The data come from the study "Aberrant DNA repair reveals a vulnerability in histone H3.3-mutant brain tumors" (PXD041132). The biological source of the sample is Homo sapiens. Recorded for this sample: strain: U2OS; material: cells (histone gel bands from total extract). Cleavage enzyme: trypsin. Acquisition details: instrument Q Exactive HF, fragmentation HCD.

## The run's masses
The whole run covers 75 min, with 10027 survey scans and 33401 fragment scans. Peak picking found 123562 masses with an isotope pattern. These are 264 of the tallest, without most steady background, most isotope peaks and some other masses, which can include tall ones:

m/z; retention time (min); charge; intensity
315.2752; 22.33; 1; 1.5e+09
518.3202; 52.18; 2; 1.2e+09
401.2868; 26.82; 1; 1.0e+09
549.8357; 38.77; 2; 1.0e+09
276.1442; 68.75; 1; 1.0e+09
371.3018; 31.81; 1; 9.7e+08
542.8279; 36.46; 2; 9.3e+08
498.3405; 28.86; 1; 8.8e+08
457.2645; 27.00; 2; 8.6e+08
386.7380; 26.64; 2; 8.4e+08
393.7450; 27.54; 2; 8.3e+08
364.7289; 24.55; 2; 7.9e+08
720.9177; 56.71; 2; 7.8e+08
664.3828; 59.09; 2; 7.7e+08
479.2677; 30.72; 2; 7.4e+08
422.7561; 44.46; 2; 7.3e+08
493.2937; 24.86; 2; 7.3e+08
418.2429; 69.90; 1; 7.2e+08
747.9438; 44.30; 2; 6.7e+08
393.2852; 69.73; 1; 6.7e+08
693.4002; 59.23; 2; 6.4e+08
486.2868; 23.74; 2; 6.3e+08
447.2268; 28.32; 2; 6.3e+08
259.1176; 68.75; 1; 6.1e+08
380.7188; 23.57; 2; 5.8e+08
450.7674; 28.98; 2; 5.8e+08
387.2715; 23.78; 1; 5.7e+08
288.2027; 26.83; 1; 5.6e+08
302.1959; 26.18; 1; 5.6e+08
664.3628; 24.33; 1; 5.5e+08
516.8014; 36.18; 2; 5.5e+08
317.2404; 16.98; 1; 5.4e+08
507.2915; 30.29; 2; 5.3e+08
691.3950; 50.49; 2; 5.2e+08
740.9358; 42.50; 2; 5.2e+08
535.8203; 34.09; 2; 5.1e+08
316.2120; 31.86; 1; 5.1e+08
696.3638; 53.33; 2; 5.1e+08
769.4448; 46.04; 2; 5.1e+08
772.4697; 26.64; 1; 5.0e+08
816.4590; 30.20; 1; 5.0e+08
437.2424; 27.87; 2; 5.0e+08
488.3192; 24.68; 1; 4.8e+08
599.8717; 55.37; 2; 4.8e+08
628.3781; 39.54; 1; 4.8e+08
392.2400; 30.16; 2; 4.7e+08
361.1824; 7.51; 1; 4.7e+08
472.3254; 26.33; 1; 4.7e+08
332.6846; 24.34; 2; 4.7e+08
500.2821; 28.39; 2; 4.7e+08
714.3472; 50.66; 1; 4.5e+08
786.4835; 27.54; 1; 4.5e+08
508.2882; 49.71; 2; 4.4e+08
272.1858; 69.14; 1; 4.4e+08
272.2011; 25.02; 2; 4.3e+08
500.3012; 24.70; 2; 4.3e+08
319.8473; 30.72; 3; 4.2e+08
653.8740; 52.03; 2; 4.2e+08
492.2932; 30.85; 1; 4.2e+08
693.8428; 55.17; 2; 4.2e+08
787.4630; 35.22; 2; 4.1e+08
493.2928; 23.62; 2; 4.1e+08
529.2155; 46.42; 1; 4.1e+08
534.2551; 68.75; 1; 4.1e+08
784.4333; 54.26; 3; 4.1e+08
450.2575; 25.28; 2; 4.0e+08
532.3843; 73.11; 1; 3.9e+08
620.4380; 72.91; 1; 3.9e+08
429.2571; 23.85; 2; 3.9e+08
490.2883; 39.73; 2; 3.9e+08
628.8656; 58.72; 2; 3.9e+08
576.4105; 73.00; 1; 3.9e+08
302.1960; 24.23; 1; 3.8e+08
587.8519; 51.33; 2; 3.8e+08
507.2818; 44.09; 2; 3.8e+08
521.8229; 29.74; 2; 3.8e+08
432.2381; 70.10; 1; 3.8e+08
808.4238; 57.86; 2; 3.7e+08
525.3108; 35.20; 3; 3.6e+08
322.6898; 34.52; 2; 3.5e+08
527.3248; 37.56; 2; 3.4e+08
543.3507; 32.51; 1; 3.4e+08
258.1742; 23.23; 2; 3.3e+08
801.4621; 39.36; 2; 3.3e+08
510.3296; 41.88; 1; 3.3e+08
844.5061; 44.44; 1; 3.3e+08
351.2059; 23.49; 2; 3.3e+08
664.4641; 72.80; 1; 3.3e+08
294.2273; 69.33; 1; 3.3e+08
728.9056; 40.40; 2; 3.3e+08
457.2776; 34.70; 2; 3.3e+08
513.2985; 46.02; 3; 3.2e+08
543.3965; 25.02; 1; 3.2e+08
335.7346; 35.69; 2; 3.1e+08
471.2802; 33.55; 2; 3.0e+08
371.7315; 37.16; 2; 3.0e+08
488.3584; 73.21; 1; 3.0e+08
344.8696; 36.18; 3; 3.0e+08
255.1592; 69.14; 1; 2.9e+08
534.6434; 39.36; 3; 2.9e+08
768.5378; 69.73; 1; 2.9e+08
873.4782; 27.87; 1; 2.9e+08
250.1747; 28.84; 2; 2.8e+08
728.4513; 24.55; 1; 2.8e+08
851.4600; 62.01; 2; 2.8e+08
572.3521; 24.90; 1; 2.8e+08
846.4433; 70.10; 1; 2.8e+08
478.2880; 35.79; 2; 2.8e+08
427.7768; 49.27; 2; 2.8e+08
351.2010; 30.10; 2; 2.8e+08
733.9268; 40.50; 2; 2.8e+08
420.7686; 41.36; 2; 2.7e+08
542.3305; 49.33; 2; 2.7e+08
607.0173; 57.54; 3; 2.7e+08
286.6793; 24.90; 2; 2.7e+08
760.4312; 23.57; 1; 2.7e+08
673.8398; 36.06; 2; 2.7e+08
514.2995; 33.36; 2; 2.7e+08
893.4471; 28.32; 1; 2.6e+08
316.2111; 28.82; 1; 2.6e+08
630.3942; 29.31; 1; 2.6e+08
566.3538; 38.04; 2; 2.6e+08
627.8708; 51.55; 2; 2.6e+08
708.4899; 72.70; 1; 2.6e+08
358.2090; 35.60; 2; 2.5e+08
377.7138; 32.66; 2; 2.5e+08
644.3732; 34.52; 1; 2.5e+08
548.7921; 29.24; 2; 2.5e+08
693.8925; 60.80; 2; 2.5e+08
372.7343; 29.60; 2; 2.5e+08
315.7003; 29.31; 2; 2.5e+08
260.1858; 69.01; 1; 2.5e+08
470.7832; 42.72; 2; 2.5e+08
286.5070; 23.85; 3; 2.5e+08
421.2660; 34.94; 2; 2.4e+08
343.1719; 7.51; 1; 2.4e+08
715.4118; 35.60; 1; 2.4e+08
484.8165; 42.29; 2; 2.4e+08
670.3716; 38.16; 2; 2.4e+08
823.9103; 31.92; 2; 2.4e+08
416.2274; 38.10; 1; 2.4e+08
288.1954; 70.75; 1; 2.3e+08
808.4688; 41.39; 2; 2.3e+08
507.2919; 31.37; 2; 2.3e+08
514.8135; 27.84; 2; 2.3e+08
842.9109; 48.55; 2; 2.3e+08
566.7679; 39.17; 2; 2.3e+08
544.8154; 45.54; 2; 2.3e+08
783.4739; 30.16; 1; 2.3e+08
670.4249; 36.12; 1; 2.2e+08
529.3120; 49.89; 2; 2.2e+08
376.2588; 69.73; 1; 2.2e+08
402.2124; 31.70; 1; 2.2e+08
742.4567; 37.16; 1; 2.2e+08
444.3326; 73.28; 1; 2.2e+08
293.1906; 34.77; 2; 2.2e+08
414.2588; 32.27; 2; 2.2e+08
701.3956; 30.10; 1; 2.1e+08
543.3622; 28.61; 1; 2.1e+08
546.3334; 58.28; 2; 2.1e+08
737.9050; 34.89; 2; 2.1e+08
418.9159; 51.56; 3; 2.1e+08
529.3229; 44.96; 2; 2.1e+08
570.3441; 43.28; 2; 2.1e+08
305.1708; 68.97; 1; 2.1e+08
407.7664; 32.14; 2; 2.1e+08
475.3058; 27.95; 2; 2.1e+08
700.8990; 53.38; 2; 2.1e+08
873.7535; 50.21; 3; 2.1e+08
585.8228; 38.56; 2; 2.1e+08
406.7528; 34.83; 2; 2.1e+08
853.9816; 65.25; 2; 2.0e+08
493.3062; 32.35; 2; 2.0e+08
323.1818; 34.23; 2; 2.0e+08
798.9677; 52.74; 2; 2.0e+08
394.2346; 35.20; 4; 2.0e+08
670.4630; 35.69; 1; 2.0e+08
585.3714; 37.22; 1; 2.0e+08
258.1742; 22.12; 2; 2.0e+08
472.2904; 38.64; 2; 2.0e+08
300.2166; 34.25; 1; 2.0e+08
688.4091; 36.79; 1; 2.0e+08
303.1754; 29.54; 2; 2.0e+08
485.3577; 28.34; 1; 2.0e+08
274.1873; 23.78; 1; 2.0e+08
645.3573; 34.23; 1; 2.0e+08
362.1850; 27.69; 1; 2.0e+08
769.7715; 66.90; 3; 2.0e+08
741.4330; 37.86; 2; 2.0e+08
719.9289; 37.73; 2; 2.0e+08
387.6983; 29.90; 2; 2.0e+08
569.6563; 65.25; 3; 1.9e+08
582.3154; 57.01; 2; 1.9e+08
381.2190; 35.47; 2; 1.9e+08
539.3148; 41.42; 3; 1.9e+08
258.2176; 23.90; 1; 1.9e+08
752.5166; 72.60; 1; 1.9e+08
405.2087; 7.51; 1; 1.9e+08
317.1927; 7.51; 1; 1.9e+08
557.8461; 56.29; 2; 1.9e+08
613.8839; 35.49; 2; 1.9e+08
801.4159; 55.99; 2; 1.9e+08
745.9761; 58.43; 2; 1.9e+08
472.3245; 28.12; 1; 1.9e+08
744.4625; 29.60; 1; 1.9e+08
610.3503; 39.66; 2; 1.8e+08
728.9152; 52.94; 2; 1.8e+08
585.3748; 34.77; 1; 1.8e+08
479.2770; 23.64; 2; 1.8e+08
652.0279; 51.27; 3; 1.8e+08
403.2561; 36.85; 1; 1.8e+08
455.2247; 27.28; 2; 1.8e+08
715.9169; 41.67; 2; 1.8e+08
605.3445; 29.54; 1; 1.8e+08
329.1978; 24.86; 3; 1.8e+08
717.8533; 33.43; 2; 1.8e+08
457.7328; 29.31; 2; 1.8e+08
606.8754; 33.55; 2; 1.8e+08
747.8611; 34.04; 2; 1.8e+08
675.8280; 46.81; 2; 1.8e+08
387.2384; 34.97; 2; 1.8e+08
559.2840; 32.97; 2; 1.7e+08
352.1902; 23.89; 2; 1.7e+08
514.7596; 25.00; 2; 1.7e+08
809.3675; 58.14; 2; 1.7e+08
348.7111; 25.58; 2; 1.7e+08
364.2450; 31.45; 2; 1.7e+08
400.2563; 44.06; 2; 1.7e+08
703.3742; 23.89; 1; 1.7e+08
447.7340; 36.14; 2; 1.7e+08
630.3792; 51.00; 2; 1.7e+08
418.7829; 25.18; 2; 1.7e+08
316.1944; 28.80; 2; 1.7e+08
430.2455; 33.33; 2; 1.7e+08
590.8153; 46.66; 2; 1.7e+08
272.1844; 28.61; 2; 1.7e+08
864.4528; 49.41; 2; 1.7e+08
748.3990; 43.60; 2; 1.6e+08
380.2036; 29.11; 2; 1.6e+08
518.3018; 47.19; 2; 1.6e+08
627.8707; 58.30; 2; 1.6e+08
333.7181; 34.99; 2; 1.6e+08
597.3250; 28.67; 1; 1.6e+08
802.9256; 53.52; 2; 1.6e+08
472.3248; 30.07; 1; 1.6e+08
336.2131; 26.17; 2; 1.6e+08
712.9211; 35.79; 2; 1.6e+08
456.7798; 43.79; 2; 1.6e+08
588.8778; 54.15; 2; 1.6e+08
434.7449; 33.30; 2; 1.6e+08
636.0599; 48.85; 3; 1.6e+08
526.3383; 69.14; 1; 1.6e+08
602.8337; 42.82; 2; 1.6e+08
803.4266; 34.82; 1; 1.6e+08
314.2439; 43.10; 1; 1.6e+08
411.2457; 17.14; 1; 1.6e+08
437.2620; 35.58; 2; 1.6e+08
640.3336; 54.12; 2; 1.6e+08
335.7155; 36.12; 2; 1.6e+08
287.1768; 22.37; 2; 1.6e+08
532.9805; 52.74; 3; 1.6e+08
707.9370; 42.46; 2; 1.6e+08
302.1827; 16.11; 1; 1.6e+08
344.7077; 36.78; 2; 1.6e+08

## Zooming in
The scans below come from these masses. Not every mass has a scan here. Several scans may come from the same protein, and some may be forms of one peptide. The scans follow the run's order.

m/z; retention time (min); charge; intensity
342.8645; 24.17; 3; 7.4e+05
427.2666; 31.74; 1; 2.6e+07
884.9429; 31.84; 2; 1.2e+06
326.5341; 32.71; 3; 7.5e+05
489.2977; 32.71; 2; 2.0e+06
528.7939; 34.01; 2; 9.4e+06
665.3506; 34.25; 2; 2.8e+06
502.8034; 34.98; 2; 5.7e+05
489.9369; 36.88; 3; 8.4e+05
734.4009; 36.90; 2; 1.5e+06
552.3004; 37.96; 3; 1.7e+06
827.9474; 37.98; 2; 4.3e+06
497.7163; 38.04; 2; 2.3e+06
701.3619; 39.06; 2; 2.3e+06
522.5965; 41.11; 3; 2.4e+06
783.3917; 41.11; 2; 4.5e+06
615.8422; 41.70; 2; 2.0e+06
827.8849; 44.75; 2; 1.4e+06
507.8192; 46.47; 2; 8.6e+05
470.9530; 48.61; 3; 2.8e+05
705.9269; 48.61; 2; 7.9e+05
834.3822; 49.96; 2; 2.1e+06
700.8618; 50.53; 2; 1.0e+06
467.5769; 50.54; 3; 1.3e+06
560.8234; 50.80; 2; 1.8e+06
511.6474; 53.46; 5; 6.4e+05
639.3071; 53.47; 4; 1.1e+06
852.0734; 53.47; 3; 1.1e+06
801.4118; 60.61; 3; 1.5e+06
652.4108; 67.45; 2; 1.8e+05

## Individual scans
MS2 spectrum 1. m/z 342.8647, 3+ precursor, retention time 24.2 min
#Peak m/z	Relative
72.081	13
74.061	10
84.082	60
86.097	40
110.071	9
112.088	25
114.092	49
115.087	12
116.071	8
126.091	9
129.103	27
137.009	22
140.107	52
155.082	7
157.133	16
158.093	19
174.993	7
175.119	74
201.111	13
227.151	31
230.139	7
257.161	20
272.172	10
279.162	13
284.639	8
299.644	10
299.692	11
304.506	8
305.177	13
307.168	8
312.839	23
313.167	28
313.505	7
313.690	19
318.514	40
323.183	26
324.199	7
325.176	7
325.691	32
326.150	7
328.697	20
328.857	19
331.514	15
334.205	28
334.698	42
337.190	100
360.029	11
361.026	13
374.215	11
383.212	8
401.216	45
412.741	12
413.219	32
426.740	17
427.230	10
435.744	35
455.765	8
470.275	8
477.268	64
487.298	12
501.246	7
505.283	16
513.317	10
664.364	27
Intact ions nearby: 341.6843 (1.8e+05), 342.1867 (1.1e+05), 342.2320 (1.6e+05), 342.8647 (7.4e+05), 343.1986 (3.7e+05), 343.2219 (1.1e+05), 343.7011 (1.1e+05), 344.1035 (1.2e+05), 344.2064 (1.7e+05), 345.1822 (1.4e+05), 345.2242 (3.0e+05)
Peak annotations:
y1	175.119
y3	401.216
y3++	201.111
y4++	279.162
b3	470.275
b4++	313.690
b6++	426.740
y1-NH3	158.093
y6-NH3++	413.219
b2-NH3	324.199
b4-NH3++	305.177
a1	157.133
p-NH3+++	337.190
R-NH3 immonium	112.088
Call: K[Propionyl]RERPER 0.70; else another sequence or form 0.30
From: Protein RCC2 (RCC2, Q9P258), if the peptide is right

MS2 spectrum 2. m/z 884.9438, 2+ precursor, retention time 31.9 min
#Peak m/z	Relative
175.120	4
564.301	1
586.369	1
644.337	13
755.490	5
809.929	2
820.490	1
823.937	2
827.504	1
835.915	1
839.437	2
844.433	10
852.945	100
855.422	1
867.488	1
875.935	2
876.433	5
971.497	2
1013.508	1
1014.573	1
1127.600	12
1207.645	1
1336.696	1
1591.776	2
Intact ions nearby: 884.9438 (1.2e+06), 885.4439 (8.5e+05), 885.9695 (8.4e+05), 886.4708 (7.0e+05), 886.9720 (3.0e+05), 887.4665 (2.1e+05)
Peak annotations:
y1	175.120
y4	586.369
y9	1207.645
y10	1336.696
p-CH4SO++	852.945
p-H2O++	875.935
p-NH3++	876.433
Call: RM[Oxidation]EELHNQEVQK[Propionyl]R 0.40; else another sequence or form 0.60
From: Non-POU domain-containing octamer-binding protein (NONO, Q15233), if the peptide is right

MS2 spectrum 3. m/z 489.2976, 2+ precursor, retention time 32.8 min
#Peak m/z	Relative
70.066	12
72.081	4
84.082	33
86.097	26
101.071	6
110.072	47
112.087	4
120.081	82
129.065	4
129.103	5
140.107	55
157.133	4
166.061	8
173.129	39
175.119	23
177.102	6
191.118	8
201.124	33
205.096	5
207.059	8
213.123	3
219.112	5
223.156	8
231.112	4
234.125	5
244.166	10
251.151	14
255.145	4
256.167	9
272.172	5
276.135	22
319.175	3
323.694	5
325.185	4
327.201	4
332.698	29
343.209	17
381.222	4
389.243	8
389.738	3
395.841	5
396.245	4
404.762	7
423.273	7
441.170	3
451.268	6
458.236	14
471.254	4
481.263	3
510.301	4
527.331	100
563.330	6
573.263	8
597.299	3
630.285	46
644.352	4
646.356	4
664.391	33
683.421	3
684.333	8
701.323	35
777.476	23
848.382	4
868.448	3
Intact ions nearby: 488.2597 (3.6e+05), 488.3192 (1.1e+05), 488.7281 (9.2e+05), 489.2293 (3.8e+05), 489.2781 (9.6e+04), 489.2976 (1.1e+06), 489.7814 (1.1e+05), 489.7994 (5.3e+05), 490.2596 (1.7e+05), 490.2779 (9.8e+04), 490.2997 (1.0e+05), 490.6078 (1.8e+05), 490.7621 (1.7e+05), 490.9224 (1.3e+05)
Peak annotations:
y1	175.119
y4	527.331
y5	664.391
y5++	332.698
y6	777.476
y6++	389.243
b2	201.124
b4	451.268
y4-NH3	510.301
a2	173.129
a4	423.273
internal IH-CO	223.156
internal IH	251.151
internal K[Propionyl]A	256.167
P immonium	70.066
V immonium	72.081
L/I immonium	86.097
H immonium	110.072
R-NH3 immonium	112.087
Call: TVIHPK[Propionyl]AR 0.85; else another sequence or form 0.15
From: Dynactin subunit 6 (DCTN6, O00399)

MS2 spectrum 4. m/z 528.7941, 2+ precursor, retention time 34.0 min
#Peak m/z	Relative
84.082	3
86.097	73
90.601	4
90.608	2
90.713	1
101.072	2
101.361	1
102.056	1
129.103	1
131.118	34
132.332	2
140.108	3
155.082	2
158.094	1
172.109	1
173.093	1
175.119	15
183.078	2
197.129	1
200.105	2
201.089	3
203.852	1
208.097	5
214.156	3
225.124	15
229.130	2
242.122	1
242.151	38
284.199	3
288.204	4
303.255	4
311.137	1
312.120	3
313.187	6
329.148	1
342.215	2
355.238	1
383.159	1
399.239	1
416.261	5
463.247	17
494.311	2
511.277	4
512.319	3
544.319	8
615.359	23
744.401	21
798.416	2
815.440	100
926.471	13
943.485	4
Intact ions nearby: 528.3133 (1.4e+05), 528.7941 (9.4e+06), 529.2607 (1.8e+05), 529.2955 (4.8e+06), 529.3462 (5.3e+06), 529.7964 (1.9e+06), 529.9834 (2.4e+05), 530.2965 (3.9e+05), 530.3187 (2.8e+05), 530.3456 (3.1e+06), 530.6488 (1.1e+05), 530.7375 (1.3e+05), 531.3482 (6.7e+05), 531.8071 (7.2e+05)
Peak annotations:
y1	175.119
y2	288.204
y3	416.261
y4	544.319
y5	615.359
y6	744.401
y7	815.440
b2	242.151
b3	313.187
y1-NH3	158.094
y3-NH3	399.239
y7-NH3	798.416
y8-NH3	926.471
y8-H2O++	463.247
b2-NH3	225.124
a2	214.156
internal QA-CO	172.109
internal AE-CO	173.093
internal AE-H2O	183.078
internal QA	200.105
internal AE	201.089
internal QAE-H2O	311.137
internal QAE	329.148
L/I immonium	86.097
Q immonium	101.072
E immonium	102.056
Call: LQAEAQQLR 0.99
From: Hsp90 co-chaperone Cdc37 (CDC37, Q16543)

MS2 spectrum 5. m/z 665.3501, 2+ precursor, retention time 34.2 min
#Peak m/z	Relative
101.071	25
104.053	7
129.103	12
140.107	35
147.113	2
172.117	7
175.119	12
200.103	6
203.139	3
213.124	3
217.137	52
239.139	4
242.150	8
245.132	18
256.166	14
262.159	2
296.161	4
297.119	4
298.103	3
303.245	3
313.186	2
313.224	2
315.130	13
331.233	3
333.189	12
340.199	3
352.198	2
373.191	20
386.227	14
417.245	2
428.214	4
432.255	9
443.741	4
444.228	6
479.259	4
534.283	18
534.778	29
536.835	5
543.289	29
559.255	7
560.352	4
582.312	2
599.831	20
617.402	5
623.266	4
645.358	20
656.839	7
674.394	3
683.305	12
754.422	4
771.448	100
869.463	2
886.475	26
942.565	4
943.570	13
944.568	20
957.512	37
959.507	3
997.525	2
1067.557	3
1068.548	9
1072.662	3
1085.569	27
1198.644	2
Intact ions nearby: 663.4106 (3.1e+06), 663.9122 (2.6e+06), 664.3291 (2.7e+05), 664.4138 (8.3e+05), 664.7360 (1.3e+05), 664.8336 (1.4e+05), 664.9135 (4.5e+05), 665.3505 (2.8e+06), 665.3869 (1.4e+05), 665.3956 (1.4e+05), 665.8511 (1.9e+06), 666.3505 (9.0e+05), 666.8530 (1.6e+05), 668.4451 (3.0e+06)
Peak annotations:
y1	175.119
y3	333.189
y4	432.255
y5	560.352
y6	674.394
y7	771.448
y7++	386.227
y8	886.475
y8++	443.741
y9	957.512
y9++	479.259
y10	1085.569
y10++	543.289
y11	1198.644
y11++	599.831
b2	245.132
b3	373.191
b4	444.228
b5	559.255
y7-NH3	754.422
y10-H2O	1067.557
y10-NH3	1068.548
y10-H2O++	534.283
y10-NH3++	534.778
a2	217.137
p-NH3++	656.839
internal QA	200.103
internal LQ	242.150
internal LQA	313.186
internal QAD	315.130
internal PNK	340.199
internal LQAD	428.214
Q immonium	101.071
M immonium	104.053
Call: MLQADPNKVSAR 0.99
From: RNA-splicing ligase RtcB homolog (RTCB, Q9Y3I0)

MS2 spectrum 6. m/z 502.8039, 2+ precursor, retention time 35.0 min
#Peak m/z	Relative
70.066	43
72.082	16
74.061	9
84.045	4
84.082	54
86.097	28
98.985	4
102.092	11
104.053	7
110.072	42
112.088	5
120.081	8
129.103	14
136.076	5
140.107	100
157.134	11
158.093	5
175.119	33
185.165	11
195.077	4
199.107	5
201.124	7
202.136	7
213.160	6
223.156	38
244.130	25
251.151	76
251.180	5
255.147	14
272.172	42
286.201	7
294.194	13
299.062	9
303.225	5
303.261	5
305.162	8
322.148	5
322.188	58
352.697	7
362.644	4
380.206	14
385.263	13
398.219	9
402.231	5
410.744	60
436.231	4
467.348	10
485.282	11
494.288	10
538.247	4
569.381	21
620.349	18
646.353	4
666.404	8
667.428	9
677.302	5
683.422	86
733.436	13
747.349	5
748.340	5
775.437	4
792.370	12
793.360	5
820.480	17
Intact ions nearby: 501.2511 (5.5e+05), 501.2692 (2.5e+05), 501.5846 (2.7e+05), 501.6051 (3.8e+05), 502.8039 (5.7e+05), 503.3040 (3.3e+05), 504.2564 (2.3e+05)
Peak annotations:
y1	175.119
y2	272.172
y4	569.381
y5	683.422
y6	820.480
y6++	410.744
b2	322.188
b3	436.231
b4	620.349
b5	733.436
y1-NH3	158.093
y2-NH3	255.147
y6-NH3++	402.231
b2-NH3	305.162
a1	157.134
a2	294.194
p-NH3++	494.288
P immonium	70.066
L/I immonium	86.097
H immonium	110.072
R-NH3 immonium	112.088
Call: K[Propionyl]HNK[Propionyl]IPR 0.85; else [Propionyl]-KHNK[Propionyl]IPR 0.05
Same sequence; the site is what is uncertain.
From: Small ribosomal subunit protein mS39 (PTCD3, Q96EY7)

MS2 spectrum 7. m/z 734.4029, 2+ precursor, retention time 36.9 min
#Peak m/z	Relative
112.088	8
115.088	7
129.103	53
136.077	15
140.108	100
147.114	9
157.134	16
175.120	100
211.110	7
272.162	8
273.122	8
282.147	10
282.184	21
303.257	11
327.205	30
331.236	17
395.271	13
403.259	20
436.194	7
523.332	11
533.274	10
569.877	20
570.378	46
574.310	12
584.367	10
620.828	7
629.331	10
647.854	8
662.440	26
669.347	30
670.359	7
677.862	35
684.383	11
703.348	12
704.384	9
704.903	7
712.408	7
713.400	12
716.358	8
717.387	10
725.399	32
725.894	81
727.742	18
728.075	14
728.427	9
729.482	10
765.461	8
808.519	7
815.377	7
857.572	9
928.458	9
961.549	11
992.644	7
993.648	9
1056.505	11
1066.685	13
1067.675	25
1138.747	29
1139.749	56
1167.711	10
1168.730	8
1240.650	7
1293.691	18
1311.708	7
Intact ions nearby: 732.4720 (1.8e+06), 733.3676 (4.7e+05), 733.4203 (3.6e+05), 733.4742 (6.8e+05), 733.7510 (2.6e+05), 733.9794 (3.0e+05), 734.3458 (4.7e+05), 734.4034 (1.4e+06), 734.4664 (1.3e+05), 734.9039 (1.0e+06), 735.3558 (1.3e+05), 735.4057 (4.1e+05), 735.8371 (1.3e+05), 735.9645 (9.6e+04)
Peak annotations:
y1	175.120
y4	574.310
y5	703.348
y9++	629.331
y10++	677.862
b3	395.271
b4	523.332
b6	765.461
b10	1293.691
y6-NH3	815.377
y7-NH3	928.458
y8-NH3	1056.505
y9-NH3	1240.650
y9-NH3++	620.828
y10-NH3++	669.347
p-H2O++	725.399
p-NH3++	725.894
R-NH3 immonium	112.088
Call: LPK[Propionyl]QIEERNER 0.90
From: Tetratricopeptide repeat protein 1 (TTC1, Q99614)

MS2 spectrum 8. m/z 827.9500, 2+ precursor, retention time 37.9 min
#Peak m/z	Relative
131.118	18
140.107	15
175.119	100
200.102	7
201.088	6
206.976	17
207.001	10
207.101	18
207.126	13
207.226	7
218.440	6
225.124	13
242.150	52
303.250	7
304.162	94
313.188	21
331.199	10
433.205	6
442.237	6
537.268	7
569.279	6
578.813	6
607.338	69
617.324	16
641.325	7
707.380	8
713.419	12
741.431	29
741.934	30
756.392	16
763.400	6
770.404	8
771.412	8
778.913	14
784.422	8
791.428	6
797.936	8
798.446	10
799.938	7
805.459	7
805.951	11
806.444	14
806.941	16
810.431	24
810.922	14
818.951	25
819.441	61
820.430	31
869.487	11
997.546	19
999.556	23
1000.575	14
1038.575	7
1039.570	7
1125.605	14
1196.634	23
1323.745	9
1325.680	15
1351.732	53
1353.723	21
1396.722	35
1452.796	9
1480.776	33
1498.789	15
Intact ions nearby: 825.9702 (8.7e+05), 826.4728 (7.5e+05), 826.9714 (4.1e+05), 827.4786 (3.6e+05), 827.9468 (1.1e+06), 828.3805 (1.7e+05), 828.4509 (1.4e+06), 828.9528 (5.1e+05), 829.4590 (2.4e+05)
Compared with scan 4, the neutral mass is about 598.31 Da heavier. Recurring here: that scan's b2, b3 and y1.
Peak annotations:
y1	175.119
y2	304.162
y3	433.205
y4	617.324
y9++	607.338
y11++	707.380
y12++	771.412
b2	242.150
b3	313.188
b4	442.237
b6	641.325
b9	1038.575
b11	1351.732
b12	1480.776
y5-NH3	756.392
y6-NH3	869.487
y7-NH3	997.546
y8-NH3	1125.605
y9-NH3	1196.634
y10-NH3	1325.680
y11-NH3	1396.722
b2-NH3	225.124
a11	1323.745
p-H2O++	818.951
p-NH3++	819.441
internal QA	200.102
internal AE	201.088
b9 13C	1039.570
Call: LQAEAQQLRK[Propionyl]EER 0.90
From: Hsp90 co-chaperone Cdc37 (CDC37, Q16543)

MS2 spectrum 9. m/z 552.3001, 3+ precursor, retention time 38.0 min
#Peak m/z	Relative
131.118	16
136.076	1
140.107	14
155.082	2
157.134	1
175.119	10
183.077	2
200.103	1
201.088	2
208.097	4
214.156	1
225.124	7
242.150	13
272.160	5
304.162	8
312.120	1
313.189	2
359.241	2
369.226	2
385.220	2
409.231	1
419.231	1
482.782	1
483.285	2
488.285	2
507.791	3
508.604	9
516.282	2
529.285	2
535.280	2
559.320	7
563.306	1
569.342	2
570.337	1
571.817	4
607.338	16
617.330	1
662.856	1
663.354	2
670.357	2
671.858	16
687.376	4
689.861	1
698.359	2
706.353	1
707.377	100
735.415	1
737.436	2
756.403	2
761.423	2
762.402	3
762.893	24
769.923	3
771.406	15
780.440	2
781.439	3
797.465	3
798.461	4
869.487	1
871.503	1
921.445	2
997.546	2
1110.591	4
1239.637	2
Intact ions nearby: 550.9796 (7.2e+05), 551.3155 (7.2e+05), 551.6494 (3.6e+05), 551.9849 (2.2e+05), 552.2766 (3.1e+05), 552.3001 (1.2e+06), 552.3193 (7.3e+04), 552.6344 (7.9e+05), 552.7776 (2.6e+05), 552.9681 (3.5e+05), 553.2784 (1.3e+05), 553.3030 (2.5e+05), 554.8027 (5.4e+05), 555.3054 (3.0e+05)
The same neutral mass as scan 8, in a different charge state and at about the same time. The peaks in common include scan 8's b2, b3, y1, y2, y4, y9++, y11++ and y12++.
Peak annotations:
y1	175.119
y2	304.162
y4	617.330
y7++	507.791
y8++	571.817
y9++	607.338
y10++	671.858
y11++	707.377
y12++	771.406
b2	242.150
b3	313.189
y5-NH3	756.403
y6-NH3	869.487
y7-NH3	997.546
y8-NH3++	563.306
y10-H2O++	662.856
y12-H2O++	762.402
y12-NH3++	762.893
b2-NH3	225.124
a2	214.156
internal AE-H2O	183.077
internal QA	200.103
internal AE	201.088
y10-H2O++ 13C	663.354
Call: LQAEAQQLRK[Propionyl]EER 0.90
From: Hsp90 co-chaperone Cdc37 (CDC37, Q16543)

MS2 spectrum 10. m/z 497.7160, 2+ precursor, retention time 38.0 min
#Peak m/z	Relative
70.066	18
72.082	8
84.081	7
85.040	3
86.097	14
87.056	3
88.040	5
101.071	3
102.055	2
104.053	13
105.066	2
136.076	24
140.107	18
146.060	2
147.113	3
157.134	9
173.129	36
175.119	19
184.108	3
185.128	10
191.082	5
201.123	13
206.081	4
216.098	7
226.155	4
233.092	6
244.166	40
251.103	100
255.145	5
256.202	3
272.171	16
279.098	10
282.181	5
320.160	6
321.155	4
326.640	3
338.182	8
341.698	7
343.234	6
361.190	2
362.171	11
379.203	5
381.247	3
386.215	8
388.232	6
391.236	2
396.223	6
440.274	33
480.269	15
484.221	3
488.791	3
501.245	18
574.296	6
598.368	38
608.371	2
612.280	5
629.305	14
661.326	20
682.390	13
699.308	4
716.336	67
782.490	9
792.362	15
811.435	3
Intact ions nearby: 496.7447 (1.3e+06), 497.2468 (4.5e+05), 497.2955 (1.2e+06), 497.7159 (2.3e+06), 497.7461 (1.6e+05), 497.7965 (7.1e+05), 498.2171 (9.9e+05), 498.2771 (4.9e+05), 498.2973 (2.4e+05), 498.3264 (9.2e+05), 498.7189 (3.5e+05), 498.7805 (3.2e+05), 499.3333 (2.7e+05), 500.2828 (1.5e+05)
Peak annotations:
y1	175.119
y2	338.182
y3	501.245
y4	629.305
y5	716.336
b2	279.098
y2-NH3	321.155
y3-NH3	484.221
y4-NH3	612.280
y5-NH3	699.308
a1	88.040
a2	251.103
Q immonium	101.071
Y immonium	136.076
Call: DYSQYYR 0.99
From: Keratin, type I cytoskeletal 17 (KRT17, Q04695) (or a close relative), a common contaminant
Likely co-fragmented peptide: SLMSADNVR, 2+, precursor 496.75. Ions: b2 201.123, y3 388.232, y5 574.296, y6 661.326, y7 792.362

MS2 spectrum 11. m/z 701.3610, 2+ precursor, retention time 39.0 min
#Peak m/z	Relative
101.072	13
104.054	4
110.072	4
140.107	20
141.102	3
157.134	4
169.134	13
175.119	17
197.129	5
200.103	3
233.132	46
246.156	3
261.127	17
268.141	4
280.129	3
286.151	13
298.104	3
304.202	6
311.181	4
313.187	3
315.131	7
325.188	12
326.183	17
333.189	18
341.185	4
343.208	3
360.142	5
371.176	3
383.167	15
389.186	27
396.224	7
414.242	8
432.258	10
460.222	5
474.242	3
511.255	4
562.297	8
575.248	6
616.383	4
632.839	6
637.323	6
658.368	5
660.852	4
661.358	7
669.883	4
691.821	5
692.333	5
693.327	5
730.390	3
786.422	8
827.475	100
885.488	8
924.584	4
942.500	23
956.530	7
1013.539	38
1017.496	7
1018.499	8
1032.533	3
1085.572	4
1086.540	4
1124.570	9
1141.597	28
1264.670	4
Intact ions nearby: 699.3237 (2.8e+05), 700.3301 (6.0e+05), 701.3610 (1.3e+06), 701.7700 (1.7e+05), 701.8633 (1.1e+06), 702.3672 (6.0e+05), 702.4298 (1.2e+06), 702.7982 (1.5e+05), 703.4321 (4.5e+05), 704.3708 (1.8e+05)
Compared with scan 5, the neutral mass is about 72.02 Da heavier. Recurring here: that scan's y1, y3 and y4.
Peak annotations:
y1	175.119
y2	246.156
y3	333.189
y4	432.258
y5	616.383
y7	827.475
y7++	414.242
y8	942.500
y9	1013.539
y10	1141.597
b2	261.127
b3	389.186
b4	460.222
b5	575.248
y10-NH3	1124.570
y10-H2O++	562.297
b2-CH4SO	197.129
b3-CH4SO	325.188
b3-H2O	371.176
b4-CH4SO	396.224
b5-CH4SO	511.255
a2	233.132
internal QA	200.103
internal LQA	313.187
internal QAD	315.131
Q immonium	101.072
M immonium	104.054
Call: M[Oxidation]LQADPNK[Propionyl]VSAR 0.90
From: RNA-splicing ligase RtcB homolog (RTCB, Q9Y3I0)

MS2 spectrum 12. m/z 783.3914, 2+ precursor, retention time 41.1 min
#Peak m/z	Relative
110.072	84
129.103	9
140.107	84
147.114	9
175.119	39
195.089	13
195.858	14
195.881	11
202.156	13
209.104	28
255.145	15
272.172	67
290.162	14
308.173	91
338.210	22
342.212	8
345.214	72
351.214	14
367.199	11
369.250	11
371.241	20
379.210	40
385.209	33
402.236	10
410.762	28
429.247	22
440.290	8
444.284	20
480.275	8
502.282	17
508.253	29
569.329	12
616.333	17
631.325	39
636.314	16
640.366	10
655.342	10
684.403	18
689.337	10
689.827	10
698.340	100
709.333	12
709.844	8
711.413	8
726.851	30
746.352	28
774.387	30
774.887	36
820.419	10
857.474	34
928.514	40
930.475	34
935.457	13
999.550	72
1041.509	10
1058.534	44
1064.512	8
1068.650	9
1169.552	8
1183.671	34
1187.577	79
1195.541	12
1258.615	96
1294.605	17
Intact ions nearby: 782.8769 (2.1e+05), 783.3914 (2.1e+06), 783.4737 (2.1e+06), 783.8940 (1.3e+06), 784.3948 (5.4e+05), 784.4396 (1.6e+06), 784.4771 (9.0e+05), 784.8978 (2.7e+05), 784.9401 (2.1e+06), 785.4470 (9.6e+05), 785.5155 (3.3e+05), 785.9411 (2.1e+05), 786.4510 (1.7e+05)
Peak annotations:
y1	175.119
y2	272.172
y3	371.241
y4	502.282
y5	631.325
y6	746.352
y7	930.475
y8	1058.534
y9	1187.577
y10	1258.615
y11++	698.340
y12++	726.851
b3	308.173
b4	379.210
b5	508.253
b6	636.314
b8	935.457
b9	1064.512
b10	1195.541
b11	1294.605
y2-NH3	255.145
y8-NH3	1041.509
y11-H2O++	689.337
y11-NH3++	689.827
b3-H2O	290.162
a4	351.214
p-H2O++	774.387
p-NH3++	774.887
internal GH	195.089
internal HA	209.104
H immonium	110.072
Call: LGHAEQK[Propionyl]DEMVPR 0.90
From: Protein RCC2 (RCC2, Q9P258)

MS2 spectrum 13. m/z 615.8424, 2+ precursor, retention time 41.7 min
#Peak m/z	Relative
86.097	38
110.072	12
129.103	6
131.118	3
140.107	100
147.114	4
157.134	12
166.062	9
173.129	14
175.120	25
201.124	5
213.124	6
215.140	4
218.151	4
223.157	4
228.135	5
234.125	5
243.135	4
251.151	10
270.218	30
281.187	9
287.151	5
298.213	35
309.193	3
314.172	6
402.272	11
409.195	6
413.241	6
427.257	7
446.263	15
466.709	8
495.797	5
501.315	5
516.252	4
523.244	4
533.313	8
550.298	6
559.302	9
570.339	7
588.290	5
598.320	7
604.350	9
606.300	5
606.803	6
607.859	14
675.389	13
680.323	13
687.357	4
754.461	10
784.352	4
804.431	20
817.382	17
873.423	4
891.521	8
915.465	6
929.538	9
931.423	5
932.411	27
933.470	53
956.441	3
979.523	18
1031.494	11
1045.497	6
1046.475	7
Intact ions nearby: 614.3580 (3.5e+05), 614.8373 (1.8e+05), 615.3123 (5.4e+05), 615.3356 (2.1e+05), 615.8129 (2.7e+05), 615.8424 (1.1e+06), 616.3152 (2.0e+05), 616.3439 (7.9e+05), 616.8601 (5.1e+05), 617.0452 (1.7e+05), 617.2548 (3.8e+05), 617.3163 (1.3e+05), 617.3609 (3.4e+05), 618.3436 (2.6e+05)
Peak annotations:
y1	147.114
y2	218.151
y3	402.272
y4	533.313
y5	604.350
y6	675.389
y7	804.431
y8	933.470
y9++	559.302
b2	298.213
b3	427.257
b5++	314.172
y1-H2O	129.103
y2-NH3	201.124
y8-H2O	915.465
y9-H2O++	550.298
b2-NH3	281.187
a2	270.218
L/I immonium	86.097
Call: LK[Propionyl]EEAAMK[Propionyl]AK 0.90
From: Protein FAM162A (FAM162A, Q96A26)

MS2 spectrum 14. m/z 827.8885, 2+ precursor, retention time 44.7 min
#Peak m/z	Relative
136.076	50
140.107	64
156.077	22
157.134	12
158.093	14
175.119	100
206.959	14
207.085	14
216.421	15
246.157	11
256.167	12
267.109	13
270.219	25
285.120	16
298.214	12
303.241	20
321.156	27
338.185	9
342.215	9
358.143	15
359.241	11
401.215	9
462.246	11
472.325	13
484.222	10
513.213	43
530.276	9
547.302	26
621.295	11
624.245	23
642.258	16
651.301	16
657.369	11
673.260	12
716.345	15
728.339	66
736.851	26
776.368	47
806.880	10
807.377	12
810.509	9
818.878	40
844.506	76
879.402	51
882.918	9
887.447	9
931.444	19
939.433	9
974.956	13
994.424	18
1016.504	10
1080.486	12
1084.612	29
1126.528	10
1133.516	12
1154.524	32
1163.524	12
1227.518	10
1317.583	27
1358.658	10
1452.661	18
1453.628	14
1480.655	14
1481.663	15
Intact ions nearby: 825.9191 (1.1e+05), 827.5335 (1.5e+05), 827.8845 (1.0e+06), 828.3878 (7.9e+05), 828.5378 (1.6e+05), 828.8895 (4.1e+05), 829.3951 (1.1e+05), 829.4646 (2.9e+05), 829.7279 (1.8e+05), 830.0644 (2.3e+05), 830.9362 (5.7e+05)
Relative to scan 10, this peptide measures about 660.35 Da heavier. Shared peaks include that scan's y1, y2 and y5. Shifted by that mass: that scan's b2 to 939.433 (b9 here).
Peak annotations:
y1	175.119
y2	338.185
y5	716.345
y6	879.402
y7	994.424
y12++	736.851
b8	776.368
b9	939.433
b11	1154.524
b12	1317.583
b13	1480.655
y1-NH3	158.093
y2-NH3	321.156
y3-NH3	484.222
y8-NH3	1133.516
y10-NH3++	651.301
y12-NH3++	728.339
a11	1126.528
a13	1452.661
p-H2O++	818.878
Y immonium	136.076
b13 13C	1481.663
Call: [Gln->pyro-Glu]-QAPGPARDYSQYYR 0.99
From: Keratin, type I cytoskeletal 17 (KRT17, Q04695) (or a close relative), a common contaminant

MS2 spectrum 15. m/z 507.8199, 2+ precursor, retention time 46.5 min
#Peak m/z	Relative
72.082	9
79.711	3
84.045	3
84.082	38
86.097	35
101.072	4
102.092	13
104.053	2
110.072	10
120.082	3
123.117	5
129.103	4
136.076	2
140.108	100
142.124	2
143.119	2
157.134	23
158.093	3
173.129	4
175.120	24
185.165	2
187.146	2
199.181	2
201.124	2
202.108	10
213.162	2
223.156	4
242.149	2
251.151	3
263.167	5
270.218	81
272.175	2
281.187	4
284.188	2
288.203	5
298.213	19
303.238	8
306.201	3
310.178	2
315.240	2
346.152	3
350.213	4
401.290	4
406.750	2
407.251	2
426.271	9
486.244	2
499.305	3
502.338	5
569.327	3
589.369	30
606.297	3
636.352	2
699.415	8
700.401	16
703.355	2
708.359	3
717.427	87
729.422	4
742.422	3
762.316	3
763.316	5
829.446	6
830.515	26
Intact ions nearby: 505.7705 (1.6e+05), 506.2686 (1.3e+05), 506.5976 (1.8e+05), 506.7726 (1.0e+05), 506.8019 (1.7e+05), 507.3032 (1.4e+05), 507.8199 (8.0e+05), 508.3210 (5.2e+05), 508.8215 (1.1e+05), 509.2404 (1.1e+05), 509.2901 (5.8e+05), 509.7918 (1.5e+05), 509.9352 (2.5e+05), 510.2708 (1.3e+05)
Peak annotations:
y1	175.120
y2	288.203
y3	401.290
y4	502.338
y5	589.369
y6	717.427
y7	830.515
b2	298.213
b3	426.271
y1-NH3	158.093
y6-H2O	699.415
y6-NH3	700.401
y6-H2O++	350.213
y7-H2O++	406.750
y7-NH3++	407.251
b2-NH3	281.187
a1	157.134
a2	270.218
p-NH3++	499.305
internal LQ	242.149
Q-NH3 immonium	84.045
L/I immonium	86.097
Q immonium	101.072
Call: K[Propionyl]LQSTLLR 0.90
From: Nucleolus and neural progenitor protein (NEPRO, Q6NW34)

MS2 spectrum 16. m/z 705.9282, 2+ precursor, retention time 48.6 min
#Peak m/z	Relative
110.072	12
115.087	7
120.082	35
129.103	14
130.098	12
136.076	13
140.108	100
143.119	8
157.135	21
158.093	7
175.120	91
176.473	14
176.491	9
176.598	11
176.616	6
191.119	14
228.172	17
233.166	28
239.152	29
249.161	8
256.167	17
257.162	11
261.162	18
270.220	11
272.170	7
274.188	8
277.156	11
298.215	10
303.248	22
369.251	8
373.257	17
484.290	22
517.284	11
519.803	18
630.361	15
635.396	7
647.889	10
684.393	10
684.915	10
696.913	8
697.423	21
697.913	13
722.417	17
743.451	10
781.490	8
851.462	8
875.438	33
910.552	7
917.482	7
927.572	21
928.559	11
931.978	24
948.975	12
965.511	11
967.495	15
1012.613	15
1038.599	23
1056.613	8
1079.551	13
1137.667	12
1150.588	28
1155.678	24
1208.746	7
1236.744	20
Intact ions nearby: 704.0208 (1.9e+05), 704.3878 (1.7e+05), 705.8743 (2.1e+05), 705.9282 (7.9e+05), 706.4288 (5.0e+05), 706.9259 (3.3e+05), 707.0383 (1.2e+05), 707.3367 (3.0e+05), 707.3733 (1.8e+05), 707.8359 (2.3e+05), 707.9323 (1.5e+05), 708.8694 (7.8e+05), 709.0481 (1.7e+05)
Peak annotations:
y1	175.120
y2	274.188
y3	373.257
y5	630.361
y6	743.451
y7	927.572
y8	1056.613
y9	1155.678
b4	484.290
b6	781.490
b8	1038.599
b8++	519.803
b9	1137.667
b10	1236.744
y1-NH3	158.093
y2-NH3	257.162
y10-NH3++	647.889
b2-NH3	239.152
a10	1208.746
p-NH3++	697.423
Call: VRVEK[Propionyl]LQEVVR 0.90
From: Vacuolar protein sorting-associated protein 37C (VPS37C, A5D8V6)

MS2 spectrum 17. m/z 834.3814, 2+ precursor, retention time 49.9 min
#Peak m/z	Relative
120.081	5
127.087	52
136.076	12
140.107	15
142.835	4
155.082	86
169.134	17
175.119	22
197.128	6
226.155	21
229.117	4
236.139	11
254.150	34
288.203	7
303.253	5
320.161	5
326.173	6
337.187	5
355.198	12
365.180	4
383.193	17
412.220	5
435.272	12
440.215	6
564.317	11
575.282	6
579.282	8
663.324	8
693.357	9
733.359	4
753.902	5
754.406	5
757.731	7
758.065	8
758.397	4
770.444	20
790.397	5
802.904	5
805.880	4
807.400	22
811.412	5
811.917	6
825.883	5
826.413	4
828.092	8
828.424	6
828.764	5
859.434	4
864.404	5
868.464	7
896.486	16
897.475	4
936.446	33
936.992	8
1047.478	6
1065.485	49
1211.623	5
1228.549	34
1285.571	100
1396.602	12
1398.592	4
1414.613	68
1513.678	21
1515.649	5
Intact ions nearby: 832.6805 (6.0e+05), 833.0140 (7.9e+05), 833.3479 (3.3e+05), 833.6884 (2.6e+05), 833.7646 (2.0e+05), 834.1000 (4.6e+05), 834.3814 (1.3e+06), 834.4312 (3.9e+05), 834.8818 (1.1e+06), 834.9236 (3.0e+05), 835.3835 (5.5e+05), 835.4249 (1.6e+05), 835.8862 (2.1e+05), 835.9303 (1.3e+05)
Peak annotations:
y1	175.119
y2	288.203
y3	435.272
y4	564.317
y5	693.357
y6	807.400
y7	936.446
y8	1065.485
y9	1228.549
y10	1285.571
y11	1414.613
y12	1513.678
b2	155.082
b3	254.150
b4	383.193
b5	440.215
y8-H2O	1047.478
y11-H2O	1396.602
b3-H2O	236.139
b4-H2O	365.180
a2	127.087
a3	226.155
a4	355.198
a5	412.220
internal PV-CO	169.134
internal PV	197.128
internal VE	229.117
internal PVE	326.173
F immonium	120.081
Y immonium	136.076
Call: GPVEGYEENEEFLR 0.99
From: Multifunctional methyltransferase subunit TRM112-like protein (TRMT112, Q9UI30)

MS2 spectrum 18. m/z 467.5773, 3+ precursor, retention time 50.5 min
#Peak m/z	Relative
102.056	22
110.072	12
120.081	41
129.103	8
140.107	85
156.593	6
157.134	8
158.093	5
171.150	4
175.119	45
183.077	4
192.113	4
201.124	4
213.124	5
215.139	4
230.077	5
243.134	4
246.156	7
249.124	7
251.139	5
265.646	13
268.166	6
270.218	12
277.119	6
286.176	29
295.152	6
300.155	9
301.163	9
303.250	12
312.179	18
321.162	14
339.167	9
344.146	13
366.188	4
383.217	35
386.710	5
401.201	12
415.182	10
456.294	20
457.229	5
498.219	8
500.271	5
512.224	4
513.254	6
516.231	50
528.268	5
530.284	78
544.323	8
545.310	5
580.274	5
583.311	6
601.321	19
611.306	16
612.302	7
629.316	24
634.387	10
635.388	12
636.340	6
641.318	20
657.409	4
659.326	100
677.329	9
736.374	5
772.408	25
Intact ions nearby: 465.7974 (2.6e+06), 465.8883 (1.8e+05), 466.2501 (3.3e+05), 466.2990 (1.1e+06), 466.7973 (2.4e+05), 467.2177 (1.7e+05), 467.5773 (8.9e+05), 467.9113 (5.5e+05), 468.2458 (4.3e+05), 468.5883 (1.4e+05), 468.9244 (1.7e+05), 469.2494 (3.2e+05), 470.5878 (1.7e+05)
Peak annotations:
y1	175.119
y2	312.179
y2++	156.593
y3	383.217
y3++	192.113
y4	530.284
y4++	265.646
y5	659.326
y6	772.408
y6++	386.710
b2	286.176
b3	401.201
b4	516.231
b5	629.316
y1-NH3	158.093
y2-NH3	295.152
y3-NH3	366.188
y4-NH3	513.254
y5-H2O	641.318
y5-H2O++	321.162
b2-H2O	268.166
b4-H2O	498.219
b5-H2O	611.306
a5	601.321
internal IE-CO	215.139
internal IE	243.134
internal EF-CO	249.124
internal EF	277.119
internal K[Propionyl]D	300.155
internal DDI	344.146
internal K[Propionyl]DD	415.182
internal DDII	457.229
internal K[Propionyl]DDI	528.268
E immonium	102.056
H immonium	110.072
F immonium	120.081
Call: TK[Propionyl]DDIIEFAHR 0.85; else another sequence or form 0.15
From: Protein disulfide-isomerase TMX3 (TMX3, Q96JJ7)

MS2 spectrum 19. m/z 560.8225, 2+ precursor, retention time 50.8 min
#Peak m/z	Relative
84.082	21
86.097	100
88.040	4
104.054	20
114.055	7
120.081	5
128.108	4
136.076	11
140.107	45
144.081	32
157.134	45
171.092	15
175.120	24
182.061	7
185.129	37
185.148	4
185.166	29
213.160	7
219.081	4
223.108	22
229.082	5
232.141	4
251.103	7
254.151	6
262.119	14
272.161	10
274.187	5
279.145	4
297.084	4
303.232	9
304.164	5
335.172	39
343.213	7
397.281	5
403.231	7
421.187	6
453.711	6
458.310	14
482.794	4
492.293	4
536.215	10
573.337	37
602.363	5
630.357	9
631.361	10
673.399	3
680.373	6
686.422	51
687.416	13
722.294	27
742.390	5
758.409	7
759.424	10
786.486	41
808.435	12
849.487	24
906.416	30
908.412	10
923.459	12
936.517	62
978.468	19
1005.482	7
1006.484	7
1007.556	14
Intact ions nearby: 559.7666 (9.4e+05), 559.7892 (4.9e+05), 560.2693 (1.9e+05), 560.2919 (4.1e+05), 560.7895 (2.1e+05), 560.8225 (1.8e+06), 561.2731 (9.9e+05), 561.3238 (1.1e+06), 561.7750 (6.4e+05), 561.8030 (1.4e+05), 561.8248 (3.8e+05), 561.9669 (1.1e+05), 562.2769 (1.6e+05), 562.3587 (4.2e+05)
Peak annotations:
y1	175.120
y2	274.187
y3	458.310
y4	573.337
y5	686.422
y6	849.487
y7	936.517
y8	1007.556
b2	185.129
b3	272.161
b3-H2O	254.151
a2	157.134
internal SY-CO	223.108
internal SY	251.103
L/I immonium	86.097
D immonium	88.040
Y immonium	136.076
Call: LASYLDK[Propionyl]VR 0.90
From: Keratin, type I cytoskeletal 17 (KRT17, Q04695) (or a close relative), a common contaminant

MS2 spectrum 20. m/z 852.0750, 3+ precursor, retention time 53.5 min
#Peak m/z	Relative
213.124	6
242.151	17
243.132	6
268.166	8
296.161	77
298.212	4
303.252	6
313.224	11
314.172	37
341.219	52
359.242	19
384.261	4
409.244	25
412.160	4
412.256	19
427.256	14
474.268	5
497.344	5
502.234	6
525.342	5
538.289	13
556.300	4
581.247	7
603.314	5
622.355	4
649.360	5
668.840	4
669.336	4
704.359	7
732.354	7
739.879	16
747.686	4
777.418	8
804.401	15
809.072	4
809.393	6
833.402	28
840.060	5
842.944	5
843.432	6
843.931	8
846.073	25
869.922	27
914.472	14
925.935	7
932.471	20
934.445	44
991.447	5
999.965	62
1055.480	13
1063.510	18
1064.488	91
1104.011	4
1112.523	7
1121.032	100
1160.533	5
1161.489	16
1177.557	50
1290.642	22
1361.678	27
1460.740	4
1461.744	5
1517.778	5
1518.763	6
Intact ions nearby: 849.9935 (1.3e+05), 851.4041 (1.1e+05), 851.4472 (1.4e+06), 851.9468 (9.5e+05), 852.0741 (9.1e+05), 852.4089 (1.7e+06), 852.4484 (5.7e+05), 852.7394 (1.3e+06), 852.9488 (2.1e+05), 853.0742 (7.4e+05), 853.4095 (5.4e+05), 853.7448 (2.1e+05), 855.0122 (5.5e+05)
Peak annotations:
y5	649.360
y6	777.418
y7	914.472
y10++	668.840
y11++	704.359
y12++	739.879
y13++	804.401
y14++	869.922
y15++	934.445
y16++	999.965
y17++	1064.488
y18++	1121.032
y18+++	747.686
b2	314.172
b3	427.256
b4	556.300
y12-H2O	1460.740
y15-NH3++	925.935
y16-NH3++	991.447
y17-H2O++	1055.480
y18-NH3++	1112.523
b2-H2O	296.161
b3-H2O	409.244
b4-H2O	538.289
b5-H2O	669.336
p-H2O+++	846.073
internal K[Propionyl]L	298.212
y12-H2O 13C	1461.744
Call: EK[Propionyl]LEMEMEAARHEHQVMLMR 0.90
From: Non-POU domain-containing octamer-binding protein (NONO, Q15233)

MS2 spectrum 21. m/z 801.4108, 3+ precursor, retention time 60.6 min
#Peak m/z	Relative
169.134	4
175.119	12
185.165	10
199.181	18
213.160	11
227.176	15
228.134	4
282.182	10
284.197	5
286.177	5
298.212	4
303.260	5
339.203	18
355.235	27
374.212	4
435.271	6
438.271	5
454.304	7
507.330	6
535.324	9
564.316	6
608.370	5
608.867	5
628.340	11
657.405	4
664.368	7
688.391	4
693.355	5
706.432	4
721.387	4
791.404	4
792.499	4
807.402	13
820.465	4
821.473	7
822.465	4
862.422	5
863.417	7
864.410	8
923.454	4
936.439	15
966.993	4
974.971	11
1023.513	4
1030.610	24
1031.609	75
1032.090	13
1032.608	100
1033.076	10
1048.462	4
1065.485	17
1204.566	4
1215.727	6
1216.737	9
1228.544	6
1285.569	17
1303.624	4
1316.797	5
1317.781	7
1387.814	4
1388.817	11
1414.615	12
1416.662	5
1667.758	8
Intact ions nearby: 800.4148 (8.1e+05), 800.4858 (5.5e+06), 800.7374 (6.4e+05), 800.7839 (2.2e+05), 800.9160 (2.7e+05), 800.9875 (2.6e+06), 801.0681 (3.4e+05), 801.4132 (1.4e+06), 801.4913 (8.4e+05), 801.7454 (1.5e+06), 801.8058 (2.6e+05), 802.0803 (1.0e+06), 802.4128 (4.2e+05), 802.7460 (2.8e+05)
Against scan 17, the neutral mass is about 734.46 Da heavier. Recurring here: scan 17's y4, y5, y6, y7, y8, y9, y10 and y11.
Peak annotations:
y1	175.119
y3	435.271
y4	564.316
y5	693.355
y6	807.402
y7	936.439
y8	1065.485
y9	1228.544
y10	1285.569
y11	1414.615
y14	1667.758
y16++	974.971
b2	227.176
b3	355.235
b4	454.304
b7	792.499
y8-NH3	1048.462
a2	199.181
internal PK[Propionyl]G	339.203
internal IQVP	438.271
internal PK[Propionyl]GPV	535.324
internal PK[Propionyl]GPVE	664.368
Call: LIQVPK[Propionyl]GPVEGYEENEEFLR 0.90
From: Multifunctional methyltransferase subunit TRM112-like protein (TRMT112, Q9UI30)

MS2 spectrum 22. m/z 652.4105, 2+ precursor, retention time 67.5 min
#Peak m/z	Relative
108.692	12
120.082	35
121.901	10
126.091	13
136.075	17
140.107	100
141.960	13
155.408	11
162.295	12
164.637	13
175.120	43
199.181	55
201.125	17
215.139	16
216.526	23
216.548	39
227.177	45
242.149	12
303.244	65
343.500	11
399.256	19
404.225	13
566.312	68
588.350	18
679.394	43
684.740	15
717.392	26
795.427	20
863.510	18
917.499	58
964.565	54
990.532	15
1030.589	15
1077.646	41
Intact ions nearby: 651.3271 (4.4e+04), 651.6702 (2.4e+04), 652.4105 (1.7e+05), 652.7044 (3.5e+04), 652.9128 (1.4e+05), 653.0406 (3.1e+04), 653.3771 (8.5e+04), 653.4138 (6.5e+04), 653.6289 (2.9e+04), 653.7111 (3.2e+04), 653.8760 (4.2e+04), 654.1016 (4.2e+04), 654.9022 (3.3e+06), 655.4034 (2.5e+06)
Peak annotations:
y1	175.120
y4	566.312
y5	679.394
y6	863.510
y7	964.565
y8	1077.646
b2	227.177
a2	199.181
internal LT	215.139
F immonium	120.082
Call: LLLTK[Propionyl]IPFFR 0.90
From: Zinc finger protein ZPR1 (ZPR1, O75312)

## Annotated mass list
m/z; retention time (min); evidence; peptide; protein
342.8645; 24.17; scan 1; K[Propionyl]RERPER (uncertain); RCC2, if the peptide is right
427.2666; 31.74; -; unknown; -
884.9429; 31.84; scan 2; RM[Oxidation]EELHNQEVQK[Propionyl]R (only a guess); NONO, if the peptide is right
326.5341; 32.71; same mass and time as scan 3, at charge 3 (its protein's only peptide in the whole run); TVIHPK[Propionyl]AR; DCTN6 (rests on one peptide)
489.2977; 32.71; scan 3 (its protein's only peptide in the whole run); TVIHPK[Propionyl]AR; DCTN6 (rests on one peptide)
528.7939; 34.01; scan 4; LQAEAQQLR; CDC37
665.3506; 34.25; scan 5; MLQADPNKVSAR; RTCB
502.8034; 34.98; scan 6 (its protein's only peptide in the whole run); K[Propionyl]HNK[Propionyl]IPR (site uncertain); PTCD3 (rests on one peptide)
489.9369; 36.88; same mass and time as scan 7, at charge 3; LPK[Propionyl]QIEERNER; TTC1
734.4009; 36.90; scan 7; LPK[Propionyl]QIEERNER; TTC1
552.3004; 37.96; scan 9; LQAEAQQLRK[Propionyl]EER; CDC37
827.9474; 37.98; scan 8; LQAEAQQLRK[Propionyl]EER; CDC37
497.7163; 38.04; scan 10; DYSQYYR; KRT17 (or a close relative), a contaminant
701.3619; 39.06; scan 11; M[Oxidation]LQADPNK[Propionyl]VSAR; RTCB
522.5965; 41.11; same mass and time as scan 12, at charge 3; LGHAEQK[Propionyl]DEMVPR; RCC2
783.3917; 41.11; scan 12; LGHAEQK[Propionyl]DEMVPR; RCC2
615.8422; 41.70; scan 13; LK[Propionyl]EEAAMK[Propionyl]AK; FAM162A
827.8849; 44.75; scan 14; [Gln->pyro-Glu]-QAPGPARDYSQYYR; KRT17 (or a close relative), a contaminant
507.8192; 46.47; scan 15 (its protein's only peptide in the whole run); K[Propionyl]LQSTLLR; NEPRO (rests on one peptide)
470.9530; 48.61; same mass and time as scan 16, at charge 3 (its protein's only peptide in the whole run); VRVEK[Propionyl]LQEVVR; VPS37C (rests on one peptide)
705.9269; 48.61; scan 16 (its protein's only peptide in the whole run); VRVEK[Propionyl]LQEVVR; VPS37C (rests on one peptide)
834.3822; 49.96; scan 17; GPVEGYEENEEFLR; TRMT112
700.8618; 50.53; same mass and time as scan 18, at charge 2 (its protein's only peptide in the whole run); TK[Propionyl]DDIIEFAHR; TMX3 (rests on one peptide)
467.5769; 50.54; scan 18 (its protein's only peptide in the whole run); TK[Propionyl]DDIIEFAHR; TMX3 (rests on one peptide)
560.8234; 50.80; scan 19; LASYLDK[Propionyl]VR; KRT17 (or a close relative), a contaminant
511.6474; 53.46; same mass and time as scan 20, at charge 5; EK[Propionyl]LEMEMEAARHEHQVMLMR; NONO
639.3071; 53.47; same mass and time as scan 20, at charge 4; EK[Propionyl]LEMEMEAARHEHQVMLMR; NONO
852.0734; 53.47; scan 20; EK[Propionyl]LEMEMEAARHEHQVMLMR; NONO
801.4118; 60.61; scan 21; LIQVPK[Propionyl]GPVEGYEENEEFLR; TRMT112
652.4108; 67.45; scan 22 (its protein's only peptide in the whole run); LLLTK[Propionyl]IPFFR; ZPR1 (rests on one peptide)

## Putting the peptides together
- Scans 4, 8 and 9: 2 peptides of Hsp90 co-chaperone Cdc37 (CDC37, Q16543). These scans cover residues 84-96 of its 378 residues.
- Scans 10, 14 and 19: 3 peptides of Keratin, type I cytoskeletal 17 (KRT17, Q04695), a common contaminant. These scans cover residues 95-103 and 123-136 of its 432 residues. 1 of the peptides could also come from a close relative.
- Scans 17 and 21: 2 peptides of Multifunctional methyltransferase subunit TRM112-like protein (TRMT112, Q9UI30). These scans cover residues 63-82 of its 125 residues.